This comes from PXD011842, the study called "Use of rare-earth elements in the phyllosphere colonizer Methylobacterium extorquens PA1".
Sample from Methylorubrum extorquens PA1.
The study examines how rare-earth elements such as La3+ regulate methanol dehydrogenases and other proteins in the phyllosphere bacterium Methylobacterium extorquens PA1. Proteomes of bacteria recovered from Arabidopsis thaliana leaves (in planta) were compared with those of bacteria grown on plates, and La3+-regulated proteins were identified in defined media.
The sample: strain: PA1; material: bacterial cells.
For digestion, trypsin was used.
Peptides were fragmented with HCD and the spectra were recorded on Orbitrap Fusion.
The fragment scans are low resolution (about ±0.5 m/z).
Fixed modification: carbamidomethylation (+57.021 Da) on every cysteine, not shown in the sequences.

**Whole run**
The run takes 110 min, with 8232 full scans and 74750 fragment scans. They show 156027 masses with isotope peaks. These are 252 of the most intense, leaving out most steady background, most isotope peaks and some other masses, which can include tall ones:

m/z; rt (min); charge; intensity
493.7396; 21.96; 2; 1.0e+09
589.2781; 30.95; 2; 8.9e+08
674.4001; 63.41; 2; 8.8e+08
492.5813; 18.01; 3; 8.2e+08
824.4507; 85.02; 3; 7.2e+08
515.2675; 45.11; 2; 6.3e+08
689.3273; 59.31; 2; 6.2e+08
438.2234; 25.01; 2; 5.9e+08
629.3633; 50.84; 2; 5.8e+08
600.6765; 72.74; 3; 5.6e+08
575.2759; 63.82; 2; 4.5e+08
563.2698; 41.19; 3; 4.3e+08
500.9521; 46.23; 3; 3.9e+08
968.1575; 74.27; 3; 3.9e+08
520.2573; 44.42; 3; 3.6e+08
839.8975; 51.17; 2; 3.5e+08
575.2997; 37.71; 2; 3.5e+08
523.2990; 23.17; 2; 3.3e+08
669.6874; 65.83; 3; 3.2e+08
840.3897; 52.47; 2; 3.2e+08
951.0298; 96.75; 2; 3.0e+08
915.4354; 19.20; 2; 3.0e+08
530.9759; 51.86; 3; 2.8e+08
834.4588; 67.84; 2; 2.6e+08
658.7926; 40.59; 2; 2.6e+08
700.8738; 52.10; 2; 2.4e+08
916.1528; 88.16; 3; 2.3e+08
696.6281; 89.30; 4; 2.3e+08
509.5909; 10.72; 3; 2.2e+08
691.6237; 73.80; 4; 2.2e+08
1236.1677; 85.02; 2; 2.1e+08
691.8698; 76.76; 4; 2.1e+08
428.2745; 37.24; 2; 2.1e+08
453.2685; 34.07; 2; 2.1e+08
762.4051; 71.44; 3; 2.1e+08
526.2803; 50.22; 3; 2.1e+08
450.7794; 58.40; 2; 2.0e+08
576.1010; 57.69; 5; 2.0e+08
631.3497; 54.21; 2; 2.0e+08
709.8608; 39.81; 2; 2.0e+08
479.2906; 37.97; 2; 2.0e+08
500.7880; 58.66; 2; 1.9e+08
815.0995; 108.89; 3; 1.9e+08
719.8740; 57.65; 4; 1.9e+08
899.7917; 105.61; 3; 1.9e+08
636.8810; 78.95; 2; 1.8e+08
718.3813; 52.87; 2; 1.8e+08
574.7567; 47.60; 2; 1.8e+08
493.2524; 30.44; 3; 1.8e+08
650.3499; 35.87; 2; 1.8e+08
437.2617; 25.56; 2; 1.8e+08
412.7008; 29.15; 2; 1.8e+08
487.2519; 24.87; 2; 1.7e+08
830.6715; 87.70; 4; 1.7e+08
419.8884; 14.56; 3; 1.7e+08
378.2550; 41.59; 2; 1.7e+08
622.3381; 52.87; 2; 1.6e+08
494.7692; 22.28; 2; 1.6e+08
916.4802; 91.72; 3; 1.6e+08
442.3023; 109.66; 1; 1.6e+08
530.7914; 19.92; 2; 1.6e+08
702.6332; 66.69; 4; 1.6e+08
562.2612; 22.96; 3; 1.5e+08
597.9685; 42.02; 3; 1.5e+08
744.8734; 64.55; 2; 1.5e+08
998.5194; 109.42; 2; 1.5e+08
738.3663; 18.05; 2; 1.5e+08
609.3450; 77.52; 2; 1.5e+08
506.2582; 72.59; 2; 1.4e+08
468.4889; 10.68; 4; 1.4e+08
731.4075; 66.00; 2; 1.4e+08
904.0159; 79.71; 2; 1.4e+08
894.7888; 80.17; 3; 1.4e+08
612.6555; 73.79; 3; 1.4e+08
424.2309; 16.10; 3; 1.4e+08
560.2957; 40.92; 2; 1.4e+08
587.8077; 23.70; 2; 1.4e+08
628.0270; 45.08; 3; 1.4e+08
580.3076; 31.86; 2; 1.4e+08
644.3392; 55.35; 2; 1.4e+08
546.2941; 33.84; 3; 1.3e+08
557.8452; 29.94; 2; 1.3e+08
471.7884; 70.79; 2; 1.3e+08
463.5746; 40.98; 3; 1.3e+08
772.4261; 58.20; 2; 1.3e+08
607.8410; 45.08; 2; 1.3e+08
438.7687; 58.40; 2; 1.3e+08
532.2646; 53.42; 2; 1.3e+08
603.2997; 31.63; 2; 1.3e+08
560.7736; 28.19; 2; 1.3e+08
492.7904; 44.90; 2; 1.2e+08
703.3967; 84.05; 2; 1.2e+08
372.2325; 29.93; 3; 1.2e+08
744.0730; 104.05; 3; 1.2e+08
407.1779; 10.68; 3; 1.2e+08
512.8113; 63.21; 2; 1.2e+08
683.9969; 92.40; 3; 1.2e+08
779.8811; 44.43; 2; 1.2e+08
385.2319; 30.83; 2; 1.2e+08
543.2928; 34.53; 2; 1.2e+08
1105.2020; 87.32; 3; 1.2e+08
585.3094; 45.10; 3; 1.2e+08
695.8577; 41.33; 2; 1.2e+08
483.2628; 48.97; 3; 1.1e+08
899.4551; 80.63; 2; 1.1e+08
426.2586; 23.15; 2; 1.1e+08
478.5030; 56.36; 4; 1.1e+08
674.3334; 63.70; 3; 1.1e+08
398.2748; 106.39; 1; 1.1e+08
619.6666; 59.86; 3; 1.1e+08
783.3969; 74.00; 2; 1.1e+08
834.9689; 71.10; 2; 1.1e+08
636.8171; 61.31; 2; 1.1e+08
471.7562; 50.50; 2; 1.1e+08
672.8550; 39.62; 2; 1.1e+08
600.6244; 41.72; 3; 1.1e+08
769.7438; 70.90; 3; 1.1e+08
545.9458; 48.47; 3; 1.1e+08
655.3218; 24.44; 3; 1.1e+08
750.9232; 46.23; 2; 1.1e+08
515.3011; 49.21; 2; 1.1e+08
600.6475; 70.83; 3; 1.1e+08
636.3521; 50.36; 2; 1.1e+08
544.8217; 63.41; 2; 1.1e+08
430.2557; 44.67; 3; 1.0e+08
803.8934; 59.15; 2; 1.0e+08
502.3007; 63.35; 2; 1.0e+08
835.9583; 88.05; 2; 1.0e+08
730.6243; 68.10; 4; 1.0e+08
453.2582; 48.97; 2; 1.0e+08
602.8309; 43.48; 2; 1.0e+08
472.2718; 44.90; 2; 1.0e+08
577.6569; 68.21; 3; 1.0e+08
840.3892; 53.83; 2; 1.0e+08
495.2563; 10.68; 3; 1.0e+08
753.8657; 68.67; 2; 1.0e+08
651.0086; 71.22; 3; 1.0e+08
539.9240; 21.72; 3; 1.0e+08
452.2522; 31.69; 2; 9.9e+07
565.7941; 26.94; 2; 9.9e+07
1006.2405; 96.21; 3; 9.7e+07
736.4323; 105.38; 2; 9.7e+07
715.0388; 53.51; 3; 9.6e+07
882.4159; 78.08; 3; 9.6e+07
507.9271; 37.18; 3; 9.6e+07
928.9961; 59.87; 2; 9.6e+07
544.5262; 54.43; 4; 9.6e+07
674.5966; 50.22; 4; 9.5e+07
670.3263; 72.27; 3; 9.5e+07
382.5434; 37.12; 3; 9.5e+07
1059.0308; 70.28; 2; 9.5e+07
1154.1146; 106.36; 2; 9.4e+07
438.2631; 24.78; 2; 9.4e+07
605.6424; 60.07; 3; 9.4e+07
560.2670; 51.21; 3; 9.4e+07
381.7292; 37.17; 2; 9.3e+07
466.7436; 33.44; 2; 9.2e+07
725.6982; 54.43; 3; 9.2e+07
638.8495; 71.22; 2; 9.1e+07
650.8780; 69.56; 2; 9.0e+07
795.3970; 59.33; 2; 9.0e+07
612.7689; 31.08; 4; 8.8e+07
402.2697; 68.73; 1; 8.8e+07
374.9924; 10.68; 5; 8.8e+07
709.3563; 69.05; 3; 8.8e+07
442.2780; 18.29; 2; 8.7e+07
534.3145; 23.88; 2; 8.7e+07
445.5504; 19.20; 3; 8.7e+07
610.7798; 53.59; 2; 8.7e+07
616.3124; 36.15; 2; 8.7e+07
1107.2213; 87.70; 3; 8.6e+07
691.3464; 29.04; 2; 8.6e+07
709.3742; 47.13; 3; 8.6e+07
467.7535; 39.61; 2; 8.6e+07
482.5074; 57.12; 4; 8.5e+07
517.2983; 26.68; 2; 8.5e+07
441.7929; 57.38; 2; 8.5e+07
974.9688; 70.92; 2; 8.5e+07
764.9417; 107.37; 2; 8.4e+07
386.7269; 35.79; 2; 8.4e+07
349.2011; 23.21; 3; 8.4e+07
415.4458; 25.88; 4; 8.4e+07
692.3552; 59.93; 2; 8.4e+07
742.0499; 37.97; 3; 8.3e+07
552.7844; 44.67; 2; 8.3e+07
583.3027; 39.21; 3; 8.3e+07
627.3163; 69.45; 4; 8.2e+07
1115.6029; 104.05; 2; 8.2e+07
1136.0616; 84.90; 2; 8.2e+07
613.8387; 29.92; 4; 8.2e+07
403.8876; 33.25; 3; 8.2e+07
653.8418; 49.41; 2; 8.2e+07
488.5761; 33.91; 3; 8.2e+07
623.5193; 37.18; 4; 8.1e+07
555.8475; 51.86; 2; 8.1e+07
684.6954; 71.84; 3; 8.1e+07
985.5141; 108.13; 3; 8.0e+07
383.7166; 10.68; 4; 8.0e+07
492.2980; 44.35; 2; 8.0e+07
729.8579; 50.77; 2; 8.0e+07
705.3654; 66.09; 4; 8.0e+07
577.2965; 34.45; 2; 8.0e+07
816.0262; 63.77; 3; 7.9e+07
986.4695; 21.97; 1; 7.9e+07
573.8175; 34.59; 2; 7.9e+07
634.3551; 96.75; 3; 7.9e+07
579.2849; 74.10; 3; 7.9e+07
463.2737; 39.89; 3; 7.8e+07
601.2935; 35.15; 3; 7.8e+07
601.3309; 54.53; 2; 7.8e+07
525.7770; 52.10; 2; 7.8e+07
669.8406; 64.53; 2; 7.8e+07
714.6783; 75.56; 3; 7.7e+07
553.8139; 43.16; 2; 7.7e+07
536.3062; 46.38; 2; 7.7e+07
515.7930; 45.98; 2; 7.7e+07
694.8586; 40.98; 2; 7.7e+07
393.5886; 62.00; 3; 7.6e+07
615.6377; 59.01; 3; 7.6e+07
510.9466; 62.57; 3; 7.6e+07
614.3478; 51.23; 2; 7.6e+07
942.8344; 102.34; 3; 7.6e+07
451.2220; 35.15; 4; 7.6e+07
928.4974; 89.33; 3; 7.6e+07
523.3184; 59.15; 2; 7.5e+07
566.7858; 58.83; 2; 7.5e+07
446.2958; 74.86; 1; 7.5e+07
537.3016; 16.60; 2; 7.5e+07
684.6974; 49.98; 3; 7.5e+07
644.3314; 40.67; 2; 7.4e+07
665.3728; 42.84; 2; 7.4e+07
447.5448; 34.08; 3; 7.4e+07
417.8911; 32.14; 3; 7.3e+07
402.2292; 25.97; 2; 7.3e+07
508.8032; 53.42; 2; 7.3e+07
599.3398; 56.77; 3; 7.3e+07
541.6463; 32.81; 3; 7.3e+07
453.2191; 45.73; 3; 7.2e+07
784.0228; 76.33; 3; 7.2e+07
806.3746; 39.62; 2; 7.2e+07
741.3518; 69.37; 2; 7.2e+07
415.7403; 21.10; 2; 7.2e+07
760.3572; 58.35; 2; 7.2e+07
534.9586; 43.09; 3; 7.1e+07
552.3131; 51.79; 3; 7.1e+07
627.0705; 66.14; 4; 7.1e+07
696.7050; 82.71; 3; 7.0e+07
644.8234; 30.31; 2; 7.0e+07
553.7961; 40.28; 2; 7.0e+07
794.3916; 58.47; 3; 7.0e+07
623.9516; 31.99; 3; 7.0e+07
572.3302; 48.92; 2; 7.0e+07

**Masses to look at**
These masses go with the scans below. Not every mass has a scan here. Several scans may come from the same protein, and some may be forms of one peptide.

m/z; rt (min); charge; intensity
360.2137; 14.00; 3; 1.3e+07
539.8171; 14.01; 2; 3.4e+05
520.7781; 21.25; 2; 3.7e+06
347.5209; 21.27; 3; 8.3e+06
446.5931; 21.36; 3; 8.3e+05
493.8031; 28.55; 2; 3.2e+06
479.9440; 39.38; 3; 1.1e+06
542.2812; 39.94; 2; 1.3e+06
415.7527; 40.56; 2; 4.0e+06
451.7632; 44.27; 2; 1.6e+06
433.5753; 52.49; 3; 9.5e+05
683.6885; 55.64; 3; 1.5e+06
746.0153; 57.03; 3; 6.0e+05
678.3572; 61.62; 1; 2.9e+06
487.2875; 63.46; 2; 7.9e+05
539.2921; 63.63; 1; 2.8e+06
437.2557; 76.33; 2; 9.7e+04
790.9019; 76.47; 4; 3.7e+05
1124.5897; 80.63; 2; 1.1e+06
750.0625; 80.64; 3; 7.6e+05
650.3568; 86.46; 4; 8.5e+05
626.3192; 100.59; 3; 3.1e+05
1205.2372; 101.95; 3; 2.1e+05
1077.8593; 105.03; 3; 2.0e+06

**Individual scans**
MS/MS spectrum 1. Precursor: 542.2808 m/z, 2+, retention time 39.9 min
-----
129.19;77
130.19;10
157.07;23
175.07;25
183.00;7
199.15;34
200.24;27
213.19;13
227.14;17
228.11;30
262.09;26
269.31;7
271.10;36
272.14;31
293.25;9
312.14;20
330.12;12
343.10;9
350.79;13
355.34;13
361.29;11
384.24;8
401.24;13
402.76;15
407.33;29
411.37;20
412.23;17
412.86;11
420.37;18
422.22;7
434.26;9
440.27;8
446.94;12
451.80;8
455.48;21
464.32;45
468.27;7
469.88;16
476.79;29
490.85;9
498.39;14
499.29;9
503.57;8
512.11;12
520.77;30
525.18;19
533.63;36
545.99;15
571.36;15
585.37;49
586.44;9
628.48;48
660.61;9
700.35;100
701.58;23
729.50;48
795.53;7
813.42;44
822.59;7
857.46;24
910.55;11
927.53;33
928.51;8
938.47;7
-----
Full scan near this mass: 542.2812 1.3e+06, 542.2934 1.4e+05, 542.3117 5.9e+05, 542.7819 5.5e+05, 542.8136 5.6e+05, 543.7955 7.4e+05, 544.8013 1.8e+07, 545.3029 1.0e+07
Top hit: (+43.01)-INLDSHVSR (confidence 90%)
Protein: Cobaltochelatase subunit CobS (cobS, A0A1S1NV46, Methylorubrum extorquens)
Peak labels: y1 (175.07), y2 (262.09), y3 (361.29), y4 (498.39), y5 (585.37), y5²⁺ (293.25), y6 (700.35), y6²⁺ (350.79), y7 (813.42), y7²⁺ (407.33), y8 (927.53), y8²⁺ (464.32), b1 (157.07), b2 (271.10), b3 (384.24), b7 (822.59), y7-H2O (795.53), a1 (129.19), prec-H2O²⁺ (533.63), y5 13C (586.44), y8 13C (928.51)

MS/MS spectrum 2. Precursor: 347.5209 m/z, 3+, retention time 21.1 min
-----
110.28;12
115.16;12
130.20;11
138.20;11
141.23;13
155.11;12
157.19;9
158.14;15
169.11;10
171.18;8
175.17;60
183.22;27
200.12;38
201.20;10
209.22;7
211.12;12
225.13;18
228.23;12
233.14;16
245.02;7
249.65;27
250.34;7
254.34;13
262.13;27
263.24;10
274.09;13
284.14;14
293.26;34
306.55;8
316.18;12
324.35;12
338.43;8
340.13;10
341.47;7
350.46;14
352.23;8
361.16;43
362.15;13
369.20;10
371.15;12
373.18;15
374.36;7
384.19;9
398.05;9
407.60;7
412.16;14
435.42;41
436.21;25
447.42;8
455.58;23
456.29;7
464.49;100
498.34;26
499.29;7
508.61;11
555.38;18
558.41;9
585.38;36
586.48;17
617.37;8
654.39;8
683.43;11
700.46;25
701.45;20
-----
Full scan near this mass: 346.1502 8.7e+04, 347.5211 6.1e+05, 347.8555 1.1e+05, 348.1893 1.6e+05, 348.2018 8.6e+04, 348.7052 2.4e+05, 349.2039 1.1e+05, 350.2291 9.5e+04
Compared with scan 1, the neutral mass is about 43.01 Da lighter. Recurring here: scan 1's y2, y3, y4, y5, y5²⁺, y6, y7²⁺ and y8²⁺. Moved by the same mass: scan 1's b2 to 228.23.
Top hit: INLDSHVSR (confidence 99%)
Protein: Cobaltochelatase subunit CobS (cobS, A0A1S1NV46, Methylorubrum extorquens)
Peak labels: y1 (175.17), y2 (262.13), y3 (361.16), y4 (498.34), y4²⁺ (249.65), y5 (585.38), y5²⁺ (293.26), y6 (700.46), y7²⁺ (407.60), y8²⁺ (464.49), b2 (228.23), b4 (456.29), y1-H2O (157.19), y1-NH3 (158.14), b2-NH3 (211.12), a2 (200.12), y3 13C (362.15), y4 13C (499.29), y5 13C (586.48)

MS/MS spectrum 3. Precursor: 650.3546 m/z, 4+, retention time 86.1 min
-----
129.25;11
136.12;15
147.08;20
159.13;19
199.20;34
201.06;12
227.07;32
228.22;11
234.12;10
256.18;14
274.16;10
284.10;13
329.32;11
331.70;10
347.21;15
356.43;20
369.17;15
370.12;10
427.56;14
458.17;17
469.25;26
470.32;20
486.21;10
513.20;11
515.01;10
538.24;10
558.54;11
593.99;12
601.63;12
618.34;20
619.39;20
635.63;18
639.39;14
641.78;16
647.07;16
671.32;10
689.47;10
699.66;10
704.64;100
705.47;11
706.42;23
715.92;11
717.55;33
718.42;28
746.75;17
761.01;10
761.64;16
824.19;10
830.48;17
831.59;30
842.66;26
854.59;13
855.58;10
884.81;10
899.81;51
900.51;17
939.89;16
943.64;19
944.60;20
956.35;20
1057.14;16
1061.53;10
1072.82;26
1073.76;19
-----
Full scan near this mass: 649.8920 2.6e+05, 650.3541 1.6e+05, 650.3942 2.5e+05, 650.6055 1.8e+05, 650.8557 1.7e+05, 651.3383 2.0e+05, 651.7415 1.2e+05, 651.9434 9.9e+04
Top hit: WSIVTTLNYLPHDREVDIVLSK (confidence 99%)
Protein: Cobaltochelatase subunit CobS (cobS, A0A1S1NV46, Methylorubrum extorquens)
Peak labels: y1 (147.08), y2 (234.12), y3 (347.21), y12²⁺ (704.64), y13²⁺ (761.01), y14²⁺ (842.66), y15²⁺ (899.81), y16²⁺ (956.35), y18²⁺ (1057.14), b2 (274.16), b4 (486.21), b2-H2O (256.18), b3-H2O (369.17), b9-NH3 (1061.53), imm. Y (136.12), imm. W (159.13)

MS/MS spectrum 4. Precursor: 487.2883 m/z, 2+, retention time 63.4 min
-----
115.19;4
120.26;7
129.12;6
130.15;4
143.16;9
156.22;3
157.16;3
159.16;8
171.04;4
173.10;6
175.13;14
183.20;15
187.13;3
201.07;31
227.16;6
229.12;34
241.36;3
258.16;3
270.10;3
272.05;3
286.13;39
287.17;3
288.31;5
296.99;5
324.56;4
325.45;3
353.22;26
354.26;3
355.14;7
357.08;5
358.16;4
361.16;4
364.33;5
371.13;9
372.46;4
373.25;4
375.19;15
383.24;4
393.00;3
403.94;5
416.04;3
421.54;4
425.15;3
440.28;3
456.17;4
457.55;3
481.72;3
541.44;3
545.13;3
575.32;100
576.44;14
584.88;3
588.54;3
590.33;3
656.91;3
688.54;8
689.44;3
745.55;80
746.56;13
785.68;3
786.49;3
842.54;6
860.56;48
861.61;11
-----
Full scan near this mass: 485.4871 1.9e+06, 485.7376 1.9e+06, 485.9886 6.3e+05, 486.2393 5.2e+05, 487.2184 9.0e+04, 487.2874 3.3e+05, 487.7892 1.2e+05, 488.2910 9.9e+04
Top hit: IDGLSLSLR (confidence 99%)
Protein: DNA ligase (ligA, A9VWA4, Methylorubrum extorquens)
Peak labels: y1 (175.13), y3 (375.19), y5 (575.32), y6 (688.54), y7 (745.55), y8 (860.56), b2 (229.12), b3 (286.13), y8-H2O (842.54), a2 (201.07), a3 (258.16), y5 13C (576.44), y6 13C (689.44), y7 13C (746.56), y8 13C (861.61)

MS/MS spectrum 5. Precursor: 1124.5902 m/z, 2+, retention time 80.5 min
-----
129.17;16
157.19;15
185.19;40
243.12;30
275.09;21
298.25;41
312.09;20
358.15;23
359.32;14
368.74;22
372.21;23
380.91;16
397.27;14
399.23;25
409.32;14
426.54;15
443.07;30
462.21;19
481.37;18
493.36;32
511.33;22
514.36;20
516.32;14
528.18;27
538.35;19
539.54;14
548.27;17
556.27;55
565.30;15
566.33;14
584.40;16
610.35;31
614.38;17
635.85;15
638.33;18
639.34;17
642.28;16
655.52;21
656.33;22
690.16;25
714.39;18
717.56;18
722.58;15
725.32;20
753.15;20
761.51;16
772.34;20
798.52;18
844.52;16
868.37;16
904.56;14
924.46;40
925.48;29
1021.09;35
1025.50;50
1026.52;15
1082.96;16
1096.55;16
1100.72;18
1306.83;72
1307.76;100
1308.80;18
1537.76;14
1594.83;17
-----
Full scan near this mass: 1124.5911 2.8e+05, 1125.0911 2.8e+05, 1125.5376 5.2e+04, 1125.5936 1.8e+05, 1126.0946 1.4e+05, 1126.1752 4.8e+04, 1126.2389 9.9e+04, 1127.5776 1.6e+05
Top hit: ALLEEVGTEPLATTTSAAAFAGK (confidence 99%)
Protein: DNA ligase (ligA, A9VWA4, Methylorubrum extorquens)
Peak labels: y3 (275.09), y5 (493.36), y8 (722.58), y10 (924.46), y11 (1025.50), y12 (1096.55), y14 (1306.83), b2 (185.19), b3 (298.25), b5 (556.27), b6 (655.52), y1-H2O (129.17), b4-H2O (409.32), b5-H2O (538.35), a2 (157.19), a4 (399.23), y10 13C (925.48), y11 13C (1026.52)

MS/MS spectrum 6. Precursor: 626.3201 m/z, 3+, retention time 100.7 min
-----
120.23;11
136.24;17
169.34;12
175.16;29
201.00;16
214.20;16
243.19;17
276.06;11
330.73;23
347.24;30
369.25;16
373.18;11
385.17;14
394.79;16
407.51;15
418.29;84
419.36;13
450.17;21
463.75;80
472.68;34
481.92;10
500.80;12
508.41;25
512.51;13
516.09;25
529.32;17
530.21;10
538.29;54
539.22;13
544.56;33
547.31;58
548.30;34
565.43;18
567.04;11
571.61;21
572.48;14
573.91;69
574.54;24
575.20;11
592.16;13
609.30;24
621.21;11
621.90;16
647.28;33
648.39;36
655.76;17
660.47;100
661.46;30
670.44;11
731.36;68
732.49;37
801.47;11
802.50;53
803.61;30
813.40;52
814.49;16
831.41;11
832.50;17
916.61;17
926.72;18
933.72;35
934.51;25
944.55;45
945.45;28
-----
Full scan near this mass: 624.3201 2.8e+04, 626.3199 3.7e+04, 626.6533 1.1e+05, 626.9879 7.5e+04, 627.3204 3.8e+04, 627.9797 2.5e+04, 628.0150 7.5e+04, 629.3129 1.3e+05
Top hit: RFPDMPSLMAALEAATR (confidence 99%)
Protein: DNA ligase (ligA, A9VWA4, Methylorubrum extorquens)
Peak labels: y1 (175.16), y2 (276.06), y3 (347.24), y4 (418.29), y5 (547.31), y6 (660.47), y6²⁺ (330.73), y7 (731.36), y8 (802.50), b5 (647.28), b7 (831.41), b8 (944.55), b8²⁺ (472.68), b9²⁺ (538.29), b10²⁺ (573.91), b11²⁺ (609.30), b15²⁺ (801.47), b7-H2O (813.40), b8-H2O²⁺ (463.75), a3 or b6²⁺ (373.18), y5-H2O or b9-H2O²⁺ (529.32), imm. F (120.23), y4 13C (419.36), y6 13C (661.46), y7 13C (732.49), y8 13C (803.61), b7-H2O 13C (814.49), b8 13C (945.45)

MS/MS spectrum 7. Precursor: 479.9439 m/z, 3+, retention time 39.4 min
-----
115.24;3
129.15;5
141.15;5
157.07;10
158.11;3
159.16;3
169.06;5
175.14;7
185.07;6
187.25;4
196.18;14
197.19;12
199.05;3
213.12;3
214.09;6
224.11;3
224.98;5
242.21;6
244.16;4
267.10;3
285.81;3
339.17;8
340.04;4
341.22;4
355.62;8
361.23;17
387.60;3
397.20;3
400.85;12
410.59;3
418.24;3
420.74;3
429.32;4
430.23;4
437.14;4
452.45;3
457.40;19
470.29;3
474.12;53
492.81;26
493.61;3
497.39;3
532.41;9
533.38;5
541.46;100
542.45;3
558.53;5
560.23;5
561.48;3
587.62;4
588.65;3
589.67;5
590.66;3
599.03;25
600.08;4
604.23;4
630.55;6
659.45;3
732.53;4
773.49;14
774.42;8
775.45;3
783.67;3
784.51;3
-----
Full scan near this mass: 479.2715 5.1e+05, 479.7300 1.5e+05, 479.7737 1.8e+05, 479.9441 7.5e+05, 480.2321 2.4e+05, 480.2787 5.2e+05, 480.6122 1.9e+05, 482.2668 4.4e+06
Top hit: QLDPAITASRPLR (confidence 99%)
Protein: DNA ligase (ligA, A9VWA4, Methylorubrum extorquens)
Peak labels: y1 (175.14), y7²⁺ (400.85), y8²⁺ (457.40), y9²⁺ (492.81), y11²⁺ (599.03), b2 (242.21), y1-H2O (157.07), y10-H2O²⁺ (532.41), b7-H2O²⁺ or y10³⁺ (361.23), y4 or y10²⁺ (541.46), prec-H2O³⁺ (474.12)

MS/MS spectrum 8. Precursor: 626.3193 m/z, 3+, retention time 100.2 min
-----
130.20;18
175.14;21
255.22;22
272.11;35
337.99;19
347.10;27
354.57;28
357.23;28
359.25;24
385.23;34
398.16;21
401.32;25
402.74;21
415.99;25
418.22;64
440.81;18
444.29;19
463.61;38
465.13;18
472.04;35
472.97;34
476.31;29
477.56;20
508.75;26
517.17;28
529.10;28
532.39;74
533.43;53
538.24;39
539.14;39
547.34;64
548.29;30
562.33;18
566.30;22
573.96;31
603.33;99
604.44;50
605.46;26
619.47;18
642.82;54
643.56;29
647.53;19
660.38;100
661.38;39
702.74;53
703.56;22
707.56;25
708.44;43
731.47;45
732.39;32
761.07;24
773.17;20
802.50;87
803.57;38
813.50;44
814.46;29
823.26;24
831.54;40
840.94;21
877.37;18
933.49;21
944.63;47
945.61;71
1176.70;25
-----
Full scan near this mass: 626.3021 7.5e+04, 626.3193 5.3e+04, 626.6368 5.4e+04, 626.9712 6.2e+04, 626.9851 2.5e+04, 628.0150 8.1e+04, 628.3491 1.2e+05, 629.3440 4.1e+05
Same precursor as scan 6 and at about the same time. Shared peaks include scan 6's b9²⁺, b10²⁺, y1, y4, y5, y6, y7 and y8.
Top hit: RFPDMPSLMAALEAATR (confidence 99%)
Protein: DNA ligase (ligA, A9VWA4, Methylorubrum extorquens)
Peak labels: y1 (175.14), y4 (418.22), y5 (547.34), y6 (660.38), y7 (731.47), y8 (802.50), y9 (933.49), b3 (401.32), b7 (831.54), b8 (944.63), b9²⁺ (538.24), b10²⁺ (573.96), y5 13C (548.29), y6 13C (661.38), y8 13C (803.57)

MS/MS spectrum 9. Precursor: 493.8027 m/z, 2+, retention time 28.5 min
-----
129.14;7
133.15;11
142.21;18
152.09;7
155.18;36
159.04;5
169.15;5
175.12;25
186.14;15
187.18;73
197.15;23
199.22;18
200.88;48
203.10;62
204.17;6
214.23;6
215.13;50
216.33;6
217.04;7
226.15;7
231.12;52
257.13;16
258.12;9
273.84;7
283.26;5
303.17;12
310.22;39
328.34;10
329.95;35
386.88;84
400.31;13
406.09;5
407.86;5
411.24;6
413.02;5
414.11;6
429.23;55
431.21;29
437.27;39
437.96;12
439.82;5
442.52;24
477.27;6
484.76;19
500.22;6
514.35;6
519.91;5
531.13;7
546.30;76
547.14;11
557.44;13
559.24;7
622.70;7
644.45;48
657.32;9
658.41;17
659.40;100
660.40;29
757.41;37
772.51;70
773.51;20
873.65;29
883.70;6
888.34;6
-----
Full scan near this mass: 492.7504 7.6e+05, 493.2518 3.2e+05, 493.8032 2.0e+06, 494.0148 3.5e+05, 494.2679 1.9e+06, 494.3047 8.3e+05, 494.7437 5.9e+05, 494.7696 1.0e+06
Top hit: LTLLDQKR (confidence 99%)
Protein: Cobaltochelatase subunit CobS (cobS, A0A1S1NV46, Methylorubrum extorquens)
Peak labels: y1 (175.12), y2 (303.17), y3 (431.21), y4 (546.30), y4²⁺ (273.84), y5 (659.40), y6 (772.51), y6²⁺ (386.88), y7 (873.65), y7²⁺ (437.27), b2 (215.13), b3 (328.34), b2-H2O (197.15), b3-H2O (310.22), a2 (187.18), prec-H2O²⁺ (484.76), y4 13C (547.14), y5 13C (660.40), y6 13C (773.51)

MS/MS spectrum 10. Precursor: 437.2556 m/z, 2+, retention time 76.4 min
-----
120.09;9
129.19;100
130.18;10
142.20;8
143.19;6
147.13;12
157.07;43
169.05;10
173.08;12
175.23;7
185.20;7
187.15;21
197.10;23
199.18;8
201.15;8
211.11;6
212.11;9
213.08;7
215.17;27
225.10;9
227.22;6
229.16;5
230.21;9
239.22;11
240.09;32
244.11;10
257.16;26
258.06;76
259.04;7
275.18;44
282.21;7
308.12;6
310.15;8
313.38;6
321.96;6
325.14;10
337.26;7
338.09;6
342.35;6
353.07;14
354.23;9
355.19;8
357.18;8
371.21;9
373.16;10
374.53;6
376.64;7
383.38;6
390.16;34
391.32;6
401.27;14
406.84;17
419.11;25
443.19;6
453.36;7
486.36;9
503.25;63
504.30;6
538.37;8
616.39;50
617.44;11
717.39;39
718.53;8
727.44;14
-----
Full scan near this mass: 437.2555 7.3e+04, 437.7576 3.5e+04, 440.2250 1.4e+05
Top hit: (+43.01)-LTLLDQK (confidence 80%)
Protein: Cobaltochelatase subunit CobS (cobS, A0A1S1NV46, Methylorubrum extorquens), if the peptide is right
Peak labels: y1 (147.13), y2 (275.18), y3 (390.16), y4 (503.25), y5 (616.39), y6 (717.39), b1 (157.07), b2 (258.06), b3 (371.21), b6 (727.44), y2-H2O (257.16), y3-NH3 (373.16), b2-H2O (240.09), a2 (230.21), a1 or y1-H2O (129.19), y3 13C (391.32), y4 13C (504.30), y5 13C (617.44), y6 13C (718.53)

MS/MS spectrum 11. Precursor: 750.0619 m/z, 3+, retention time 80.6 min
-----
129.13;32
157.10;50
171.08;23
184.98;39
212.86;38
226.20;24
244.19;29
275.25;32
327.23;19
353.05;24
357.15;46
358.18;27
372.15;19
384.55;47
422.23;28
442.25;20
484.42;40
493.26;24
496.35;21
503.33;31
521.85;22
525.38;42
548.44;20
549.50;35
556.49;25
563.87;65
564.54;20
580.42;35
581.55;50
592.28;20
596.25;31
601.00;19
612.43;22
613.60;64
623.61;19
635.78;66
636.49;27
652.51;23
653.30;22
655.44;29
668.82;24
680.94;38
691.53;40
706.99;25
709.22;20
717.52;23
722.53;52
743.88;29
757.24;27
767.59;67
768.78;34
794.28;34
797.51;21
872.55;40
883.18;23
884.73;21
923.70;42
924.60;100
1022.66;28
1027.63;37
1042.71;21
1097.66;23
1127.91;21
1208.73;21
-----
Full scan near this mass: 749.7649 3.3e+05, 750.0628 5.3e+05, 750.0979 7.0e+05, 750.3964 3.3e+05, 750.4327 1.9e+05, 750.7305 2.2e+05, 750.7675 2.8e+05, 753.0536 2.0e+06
The same neutral mass as scan 5, in a different charge state and at about the same time. The peaks in common include that scan's b5, b6, y3, y5, y8 and y10.
Top hit: ALLEEVGTEPLATTTSAAAFAGK (confidence 99%)
Protein: DNA ligase (ligA, A9VWA4, Methylorubrum extorquens)
Peak labels: y3 (275.25), y4 (422.23), y5 (493.26), y6 (564.54), y8 (722.53), y10 (924.60), y17²⁺ (797.51), b5 (556.49), b6 (655.44), b12²⁺ (612.43), y1-H2O (129.13), b22-H2O²⁺ (1042.71), a2 (157.10)

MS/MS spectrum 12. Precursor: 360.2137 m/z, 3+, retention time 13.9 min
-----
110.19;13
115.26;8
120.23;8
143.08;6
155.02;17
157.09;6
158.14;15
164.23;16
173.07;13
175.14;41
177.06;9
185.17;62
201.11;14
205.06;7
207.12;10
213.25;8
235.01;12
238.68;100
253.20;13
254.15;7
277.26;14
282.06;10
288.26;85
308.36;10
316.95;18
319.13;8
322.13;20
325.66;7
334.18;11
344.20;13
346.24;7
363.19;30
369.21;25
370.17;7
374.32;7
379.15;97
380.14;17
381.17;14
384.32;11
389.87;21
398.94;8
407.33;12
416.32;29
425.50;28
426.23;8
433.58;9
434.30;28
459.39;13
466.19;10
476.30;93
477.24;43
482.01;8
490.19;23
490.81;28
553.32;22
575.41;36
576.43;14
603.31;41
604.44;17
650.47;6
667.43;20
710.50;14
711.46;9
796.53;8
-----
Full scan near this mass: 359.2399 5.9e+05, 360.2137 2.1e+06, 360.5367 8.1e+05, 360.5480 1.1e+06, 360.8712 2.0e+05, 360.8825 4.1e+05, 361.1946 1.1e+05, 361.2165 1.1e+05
Top hit: VIRPHPGFR (confidence 99%)
Protein: Cobaltochelatase subunit CobS (cobS, A0A1S1NV46, Methylorubrum extorquens)
Peak labels: y1 (175.14), y2 (322.13), y3 (379.15), y4 (476.30), y4²⁺ (238.68), y5³⁺ (205.06), y8²⁺ (490.19), b2 (213.25), b3 (369.21), b4 (466.19), b5 (603.31), y1-H2O (157.09), a2 or b3²⁺ (185.17), imm. F (120.23), y3 13C (380.14), b5 13C (604.44)

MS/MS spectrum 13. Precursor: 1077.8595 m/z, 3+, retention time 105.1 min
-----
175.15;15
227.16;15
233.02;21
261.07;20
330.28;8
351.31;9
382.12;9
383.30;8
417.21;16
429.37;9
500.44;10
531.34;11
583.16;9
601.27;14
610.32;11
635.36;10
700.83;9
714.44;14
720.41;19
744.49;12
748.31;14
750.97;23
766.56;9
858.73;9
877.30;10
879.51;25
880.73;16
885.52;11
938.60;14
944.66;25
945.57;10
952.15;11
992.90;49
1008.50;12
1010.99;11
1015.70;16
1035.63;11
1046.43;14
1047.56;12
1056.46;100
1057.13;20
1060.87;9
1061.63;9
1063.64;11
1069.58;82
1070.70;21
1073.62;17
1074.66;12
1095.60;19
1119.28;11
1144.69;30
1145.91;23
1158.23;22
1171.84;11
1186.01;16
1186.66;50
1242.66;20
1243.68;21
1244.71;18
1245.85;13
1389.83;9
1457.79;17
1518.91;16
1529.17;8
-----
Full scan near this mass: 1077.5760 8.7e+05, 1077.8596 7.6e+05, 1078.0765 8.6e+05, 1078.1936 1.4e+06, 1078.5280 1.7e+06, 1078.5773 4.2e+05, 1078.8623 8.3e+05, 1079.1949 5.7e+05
Top hit: LFADDGEIGPVATDSLIQFFSEPHNDAAVR (confidence 90%)
Protein: DNA ligase (ligA, A9VWA4, Methylorubrum extorquens)
Peak labels: y1 (175.15), y5 (531.34), y8 (879.51), y9 (1008.50), y10 (1095.60), y11 (1242.66), y12 (1389.83), y22²⁺ (1186.01), b2 (261.07), b7 (748.31), b29²⁺ (1529.17), b4-H2O (429.37), b6-H2O (601.27), a7 (720.41)

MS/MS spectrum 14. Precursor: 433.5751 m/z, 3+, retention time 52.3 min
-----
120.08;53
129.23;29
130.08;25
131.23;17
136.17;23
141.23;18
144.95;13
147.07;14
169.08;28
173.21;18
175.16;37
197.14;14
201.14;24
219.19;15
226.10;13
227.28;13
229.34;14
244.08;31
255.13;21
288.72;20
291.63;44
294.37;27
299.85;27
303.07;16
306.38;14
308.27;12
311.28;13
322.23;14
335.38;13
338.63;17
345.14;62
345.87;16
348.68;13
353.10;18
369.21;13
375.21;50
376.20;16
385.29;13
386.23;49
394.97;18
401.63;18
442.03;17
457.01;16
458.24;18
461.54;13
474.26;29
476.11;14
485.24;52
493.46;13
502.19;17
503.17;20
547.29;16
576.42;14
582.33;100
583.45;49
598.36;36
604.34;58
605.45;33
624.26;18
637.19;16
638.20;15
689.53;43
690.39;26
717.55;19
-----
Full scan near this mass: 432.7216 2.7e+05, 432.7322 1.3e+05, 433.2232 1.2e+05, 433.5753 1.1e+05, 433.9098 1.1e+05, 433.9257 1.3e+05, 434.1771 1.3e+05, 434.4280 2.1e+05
Top hit: FRGWGLPVNPR (confidence 99%)
Protein: DNA ligase (ligA, A9VWA4, Methylorubrum extorquens)
Peak labels: y1 (175.16), y3 (386.23), y4 (485.24), y5 (582.33), y5²⁺ (291.63), y10²⁺ (576.42), b4 (547.29), b5 (604.34), y2-NH3 (255.13), y3-NH3 (369.21), imm. F (120.08), y5 13C (583.45)

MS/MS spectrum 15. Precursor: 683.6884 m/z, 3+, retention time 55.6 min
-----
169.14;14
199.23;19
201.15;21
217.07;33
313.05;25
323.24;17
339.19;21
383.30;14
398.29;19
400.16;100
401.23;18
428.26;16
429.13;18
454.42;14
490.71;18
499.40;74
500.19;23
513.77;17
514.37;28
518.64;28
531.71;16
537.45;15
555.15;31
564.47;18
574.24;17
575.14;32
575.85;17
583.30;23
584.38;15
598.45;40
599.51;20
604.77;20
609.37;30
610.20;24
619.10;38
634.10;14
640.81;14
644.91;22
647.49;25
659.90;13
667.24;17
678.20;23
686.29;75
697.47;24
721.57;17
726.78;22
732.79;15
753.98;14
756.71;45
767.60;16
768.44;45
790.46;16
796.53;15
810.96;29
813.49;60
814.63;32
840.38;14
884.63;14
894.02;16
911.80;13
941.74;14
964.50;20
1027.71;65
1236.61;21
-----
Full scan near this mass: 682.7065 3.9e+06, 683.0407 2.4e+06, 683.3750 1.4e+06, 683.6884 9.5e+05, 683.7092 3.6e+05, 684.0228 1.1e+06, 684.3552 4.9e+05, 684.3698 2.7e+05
Top hit: GLTRYEPFGSGAGASVVPGAR (confidence 99%)
Protein: Cell envelope protein SmpA (BK022_07570, A0A1S1P753, Methylorubrum extorquens)
Peak labels: y4 (400.16), y5 (499.40), y6 (598.45), y9 (813.49), y10 (884.63), b4 (428.26), b8 (964.50), b10²⁺ (555.15), b11²⁺ (583.30), b12 (1236.61), b12²⁺ (619.10), b13²⁺ (647.49), y4-NH3 (383.30), y9-NH3 (796.53), y4 13C (401.23), y6 13C (599.51), y9 13C (814.63)

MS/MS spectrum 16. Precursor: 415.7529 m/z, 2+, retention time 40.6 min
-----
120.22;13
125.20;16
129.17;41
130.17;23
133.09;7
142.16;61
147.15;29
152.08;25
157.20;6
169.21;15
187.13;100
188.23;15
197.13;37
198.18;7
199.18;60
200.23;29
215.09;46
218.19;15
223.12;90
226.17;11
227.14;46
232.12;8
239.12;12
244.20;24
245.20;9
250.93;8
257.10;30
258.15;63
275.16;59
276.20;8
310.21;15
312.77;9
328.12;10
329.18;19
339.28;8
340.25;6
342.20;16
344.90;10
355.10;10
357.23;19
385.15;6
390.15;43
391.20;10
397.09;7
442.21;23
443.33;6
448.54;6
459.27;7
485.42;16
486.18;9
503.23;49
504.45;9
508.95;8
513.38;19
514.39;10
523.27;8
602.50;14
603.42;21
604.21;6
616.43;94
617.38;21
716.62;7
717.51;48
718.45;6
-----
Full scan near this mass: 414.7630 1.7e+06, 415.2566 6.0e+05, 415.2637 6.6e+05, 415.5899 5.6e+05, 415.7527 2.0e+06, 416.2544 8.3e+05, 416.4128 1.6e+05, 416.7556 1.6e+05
Compared with scan 9, this peptide measures about 156.10 Da lighter. The peaks in common include scan 9's b2 and b3. Shifted by that mass: that scan's y2 to 147.15 (y1 here), y3 to 275.16 (y2 here), y4 to 390.15 (y3 here), y5 to 503.23 (y4 here), y6 to 616.43 (y5 here).
Top hit: LTLLDQK (confidence 99%)
Protein: Cobaltochelatase subunit CobS (cobS, A0A1S1NV46, Methylorubrum extorquens)
Peak labels: y1 (147.15), y2 (275.16), y3 (390.15), y4 (503.23), y5 (616.43), y6 (717.51), b2 (215.09), b3 (328.12), y1-H2O (129.17), y2-H2O (257.10), b2-H2O (197.13), b3-H2O (310.21), a2 (187.13), y3 13C (391.20), y5 13C (617.38), y6 13C (718.45)

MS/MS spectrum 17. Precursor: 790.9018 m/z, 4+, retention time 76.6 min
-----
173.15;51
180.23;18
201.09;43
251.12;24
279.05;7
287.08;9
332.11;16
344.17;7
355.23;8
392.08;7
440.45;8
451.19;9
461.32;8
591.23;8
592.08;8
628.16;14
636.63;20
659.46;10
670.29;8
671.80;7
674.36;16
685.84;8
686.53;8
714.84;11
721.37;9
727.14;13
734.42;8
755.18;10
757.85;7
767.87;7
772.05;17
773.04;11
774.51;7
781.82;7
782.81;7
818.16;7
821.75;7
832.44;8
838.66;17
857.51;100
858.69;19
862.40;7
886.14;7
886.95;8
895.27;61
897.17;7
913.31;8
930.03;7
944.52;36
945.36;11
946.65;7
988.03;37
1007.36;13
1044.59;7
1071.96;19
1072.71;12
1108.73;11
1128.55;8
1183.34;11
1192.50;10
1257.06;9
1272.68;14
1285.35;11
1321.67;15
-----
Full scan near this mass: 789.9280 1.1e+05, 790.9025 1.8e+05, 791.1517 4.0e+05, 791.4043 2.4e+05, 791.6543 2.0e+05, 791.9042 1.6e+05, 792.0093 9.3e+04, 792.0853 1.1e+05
Top hit: TVMFLGEQIEDQKVTAVYFNQGMKVER (confidence 99%)
Protein: Cell envelope protein SmpA (BK022_07570, A0A1S1P753, Methylorubrum extorquens)
Peak labels: y9 (1108.73), y10²⁺ (636.63), y11²⁺ (685.84), y12²⁺ (721.37), y13²⁺ (772.05), y14²⁺ (821.75), y17²⁺ (1007.36), y17³⁺ (671.80), y18²⁺ (1071.96), y18³⁺ (714.84), y19²⁺ (1128.55), y20²⁺ (1192.50), y21²⁺ (1257.06), y22²⁺ (1285.35), y22³⁺ (857.51), b2 (201.09), b3 (332.11), y2-NH3 (287.08), b4-H2O (461.32), b16-H2O²⁺ (886.95), a2 (173.15), a4 (451.19)

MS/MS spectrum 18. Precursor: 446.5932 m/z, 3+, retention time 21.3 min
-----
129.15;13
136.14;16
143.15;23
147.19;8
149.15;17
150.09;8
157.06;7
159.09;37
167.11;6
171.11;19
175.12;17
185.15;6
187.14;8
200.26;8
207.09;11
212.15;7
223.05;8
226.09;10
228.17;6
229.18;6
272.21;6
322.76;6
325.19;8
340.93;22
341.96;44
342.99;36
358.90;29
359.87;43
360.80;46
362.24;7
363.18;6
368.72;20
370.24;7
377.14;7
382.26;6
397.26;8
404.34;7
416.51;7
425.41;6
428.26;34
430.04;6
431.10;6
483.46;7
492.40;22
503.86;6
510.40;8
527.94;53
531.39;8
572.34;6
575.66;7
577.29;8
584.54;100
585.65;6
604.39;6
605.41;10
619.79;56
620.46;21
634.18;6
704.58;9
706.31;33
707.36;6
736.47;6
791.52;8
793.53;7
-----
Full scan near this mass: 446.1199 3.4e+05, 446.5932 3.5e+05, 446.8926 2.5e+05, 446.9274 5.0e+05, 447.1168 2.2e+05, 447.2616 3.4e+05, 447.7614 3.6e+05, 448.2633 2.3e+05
Top hit: VALAQPARPASTR (confidence 98%)
Protein: PBP1A family penicillin-binding protein (KEC54_27240, A0AAX3WHN3, Methylorubrum extorquens)
Peak labels: y1 (175.12), y5 (531.39), y8²⁺ (428.26), y9²⁺ (492.40), y10²⁺ (527.94), y11²⁺ (584.54), y12²⁺ (619.79), b2 (171.11), b8²⁺ (404.34), y1-H2O (157.06), a2 (143.15)

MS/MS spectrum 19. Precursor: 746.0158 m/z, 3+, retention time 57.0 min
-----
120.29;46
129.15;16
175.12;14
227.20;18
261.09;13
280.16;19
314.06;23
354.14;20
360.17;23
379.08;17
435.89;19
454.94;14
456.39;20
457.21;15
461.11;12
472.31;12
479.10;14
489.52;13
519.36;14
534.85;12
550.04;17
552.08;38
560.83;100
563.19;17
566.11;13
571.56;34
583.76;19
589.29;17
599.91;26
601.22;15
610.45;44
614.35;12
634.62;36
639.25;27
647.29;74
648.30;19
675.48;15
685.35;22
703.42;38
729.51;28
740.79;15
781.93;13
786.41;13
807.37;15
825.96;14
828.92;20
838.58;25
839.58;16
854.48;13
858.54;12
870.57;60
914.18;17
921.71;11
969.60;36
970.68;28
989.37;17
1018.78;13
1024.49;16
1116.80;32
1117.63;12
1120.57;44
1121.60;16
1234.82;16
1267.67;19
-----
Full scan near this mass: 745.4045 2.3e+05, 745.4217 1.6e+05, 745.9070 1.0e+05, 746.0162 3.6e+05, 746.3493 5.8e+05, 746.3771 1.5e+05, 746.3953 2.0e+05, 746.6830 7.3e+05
Top hit: RPADAVPYVFPDTCPACGSR (confidence 99%)
Protein: DNA ligase (ligA, A9VWA4, Methylorubrum extorquens)
Peak labels: y1 (175.12), y6 (647.29), y7 (807.37), y8²⁺ (454.94), y10 (1120.57), y10²⁺ (560.83), y11 (1267.67), y11²⁺ (634.62), b6 (610.45), b8 (870.57), b8²⁺ (435.89), b9 (969.60), b10 (1116.80), b10-H2O²⁺ (550.04), a1 (129.15), imm. F (120.29), y6 13C (648.30), b9 13C (970.68), b10 13C (1117.63), y10 13C (1121.60)

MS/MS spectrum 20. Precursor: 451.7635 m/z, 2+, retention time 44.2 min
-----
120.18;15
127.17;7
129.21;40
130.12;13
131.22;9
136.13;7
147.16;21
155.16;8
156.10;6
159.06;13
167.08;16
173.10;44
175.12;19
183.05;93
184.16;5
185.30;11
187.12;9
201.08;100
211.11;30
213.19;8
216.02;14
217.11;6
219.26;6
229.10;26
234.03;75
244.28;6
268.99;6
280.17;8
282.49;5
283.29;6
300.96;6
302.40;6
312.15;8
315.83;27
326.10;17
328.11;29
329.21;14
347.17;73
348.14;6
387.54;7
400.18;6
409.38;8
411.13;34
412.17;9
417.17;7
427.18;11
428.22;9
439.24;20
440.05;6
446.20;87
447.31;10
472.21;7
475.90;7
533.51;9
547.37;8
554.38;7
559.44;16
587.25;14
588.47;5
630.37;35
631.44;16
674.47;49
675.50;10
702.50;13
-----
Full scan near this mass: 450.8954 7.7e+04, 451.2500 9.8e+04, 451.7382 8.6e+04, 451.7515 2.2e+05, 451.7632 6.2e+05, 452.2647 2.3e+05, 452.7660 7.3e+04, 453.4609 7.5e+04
Compared with scan 3, the neutral mass is about 1695.88 Da lighter. The peaks in common include scan 3's y1, y2 and y3.
Top hit: EVDIVLSK (confidence 99%)
Protein: Cobaltochelatase subunit CobS (cobS, A0A1S1NV46, Methylorubrum extorquens)
Peak labels: y1 (147.16), y2 (234.03), y3 (347.17), y4 (446.20), y5 (559.44), y5²⁺ (280.17), y6 (674.47), b2 (229.10), y1-H2O (129.21), y2-H2O (216.02), b2-H2O (211.11), b3-H2O (326.10), b4-H2O (439.24), a2 (201.08), b4-H2O 13C (440.05), y4 13C (447.31), y6 13C (675.50)

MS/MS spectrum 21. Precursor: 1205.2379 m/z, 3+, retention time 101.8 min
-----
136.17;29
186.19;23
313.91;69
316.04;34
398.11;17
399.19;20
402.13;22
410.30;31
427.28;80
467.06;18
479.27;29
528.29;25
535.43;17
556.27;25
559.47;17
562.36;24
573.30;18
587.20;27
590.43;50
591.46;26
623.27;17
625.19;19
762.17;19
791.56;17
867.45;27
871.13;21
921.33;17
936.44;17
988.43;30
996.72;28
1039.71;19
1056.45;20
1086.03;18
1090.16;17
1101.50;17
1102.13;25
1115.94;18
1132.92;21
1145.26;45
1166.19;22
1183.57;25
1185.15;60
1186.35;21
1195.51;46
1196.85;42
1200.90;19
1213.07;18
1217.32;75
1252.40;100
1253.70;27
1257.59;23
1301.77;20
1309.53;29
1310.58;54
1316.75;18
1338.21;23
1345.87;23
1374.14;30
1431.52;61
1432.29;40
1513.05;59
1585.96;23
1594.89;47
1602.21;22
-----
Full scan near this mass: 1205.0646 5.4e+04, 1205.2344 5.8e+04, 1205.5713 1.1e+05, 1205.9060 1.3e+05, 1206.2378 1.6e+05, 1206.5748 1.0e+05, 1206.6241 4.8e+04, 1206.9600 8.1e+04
Top hit: ANQLYYNEDAPELTDAEYDALRQELEAIEAR (confidence 90%)
Protein: DNA ligase (ligA, A9VWA4, Methylorubrum extorquens)
Peak labels: y5 (559.47), y17²⁺ (996.72), y22²⁺ (1252.40), y23²⁺ (1309.53), y24²⁺ (1374.14), y25²⁺ (1431.52), y26²⁺ (1513.05), b2 (186.19), b4 (427.28), b5 (590.43), b7 (867.45), b21²⁺ (1200.90), b4-NH3 (410.30), b5-NH3 (573.30), a4 (399.19), a5 (562.36), imm. Y (136.17), b5 13C (591.46)

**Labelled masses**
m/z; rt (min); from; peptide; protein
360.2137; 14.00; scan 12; VIRPHPGFR; cobS
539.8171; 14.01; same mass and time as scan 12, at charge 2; VIRPHPGFR; cobS
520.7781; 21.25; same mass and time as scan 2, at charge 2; INLDSHVSR; cobS
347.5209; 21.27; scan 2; INLDSHVSR; cobS
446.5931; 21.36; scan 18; VALAQPARPASTR; PBP1A family penicillin-binding protein (A0AAX3WHN3)
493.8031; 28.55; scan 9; LTLLDQKR; cobS
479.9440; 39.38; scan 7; QLDPAITASRPLR; ligA
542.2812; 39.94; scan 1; (+43.01)-INLDSHVSR; cobS
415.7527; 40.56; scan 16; LTLLDQK; cobS
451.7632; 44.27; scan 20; EVDIVLSK; cobS
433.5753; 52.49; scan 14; FRGWGLPVNPR; ligA
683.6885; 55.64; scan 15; GLTRYEPFGSGAGASVVPGAR; Cell envelope protein SmpA (A0A1S1P753)
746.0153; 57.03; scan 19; RPADAVPYVFPDTCPACGSR; ligA
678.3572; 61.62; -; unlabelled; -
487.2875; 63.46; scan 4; IDGLSLSLR; ligA
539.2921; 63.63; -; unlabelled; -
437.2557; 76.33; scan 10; (+43.01)-LTLLDQK (uncertain); cobS, if the peptide is right
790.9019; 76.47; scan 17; TVMFLGEQIEDQKVTAVYFNQGMKVER; Cell envelope protein SmpA (A0A1S1P753)
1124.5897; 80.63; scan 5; ALLEEVGTEPLATTTSAAAFAGK; ligA
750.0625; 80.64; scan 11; ALLEEVGTEPLATTTSAAAFAGK; ligA
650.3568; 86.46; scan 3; WSIVTTLNYLPHDREVDIVLSK; cobS
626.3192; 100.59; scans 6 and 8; RFPDMPSLMAALEAATR; ligA
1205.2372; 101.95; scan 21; ANQLYYNEDAPELTDAEYDALRQELEAIEAR; ligA
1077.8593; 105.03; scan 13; LFADDGEIGPVATDSLIQFFSEPHNDAAVR; ligA

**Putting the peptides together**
- Scans 1, 2, 3, 9, 12, 16 and 20: 6 peptides of Cobaltochelatase subunit CobS (cobS, A0A1S1NV46, Methylorubrum extorquens). These scans cover residues 94-102, 163-179 and 210-231 of its 327 residues. Scan 10 may belong here too.
- Scans 4, 5, 6, 7, 8, 11, 13, 14, 19 and 21: 8 peptides of DNA ligase (ligA, A9VWA4, Methylorubrum extorquens). These scans cover residues 32-62, 132-140, 225-237, 261-271, 421-440, 590-606 and 691-743 of its 814 residues.
- Scans 15 and 17: 2 peptides of Cell envelope protein SmpA (BK022_07570, A0A1S1P753, Methylorubrum extorquens). These scans cover residues 81-107 and 142-162 of its 165 residues.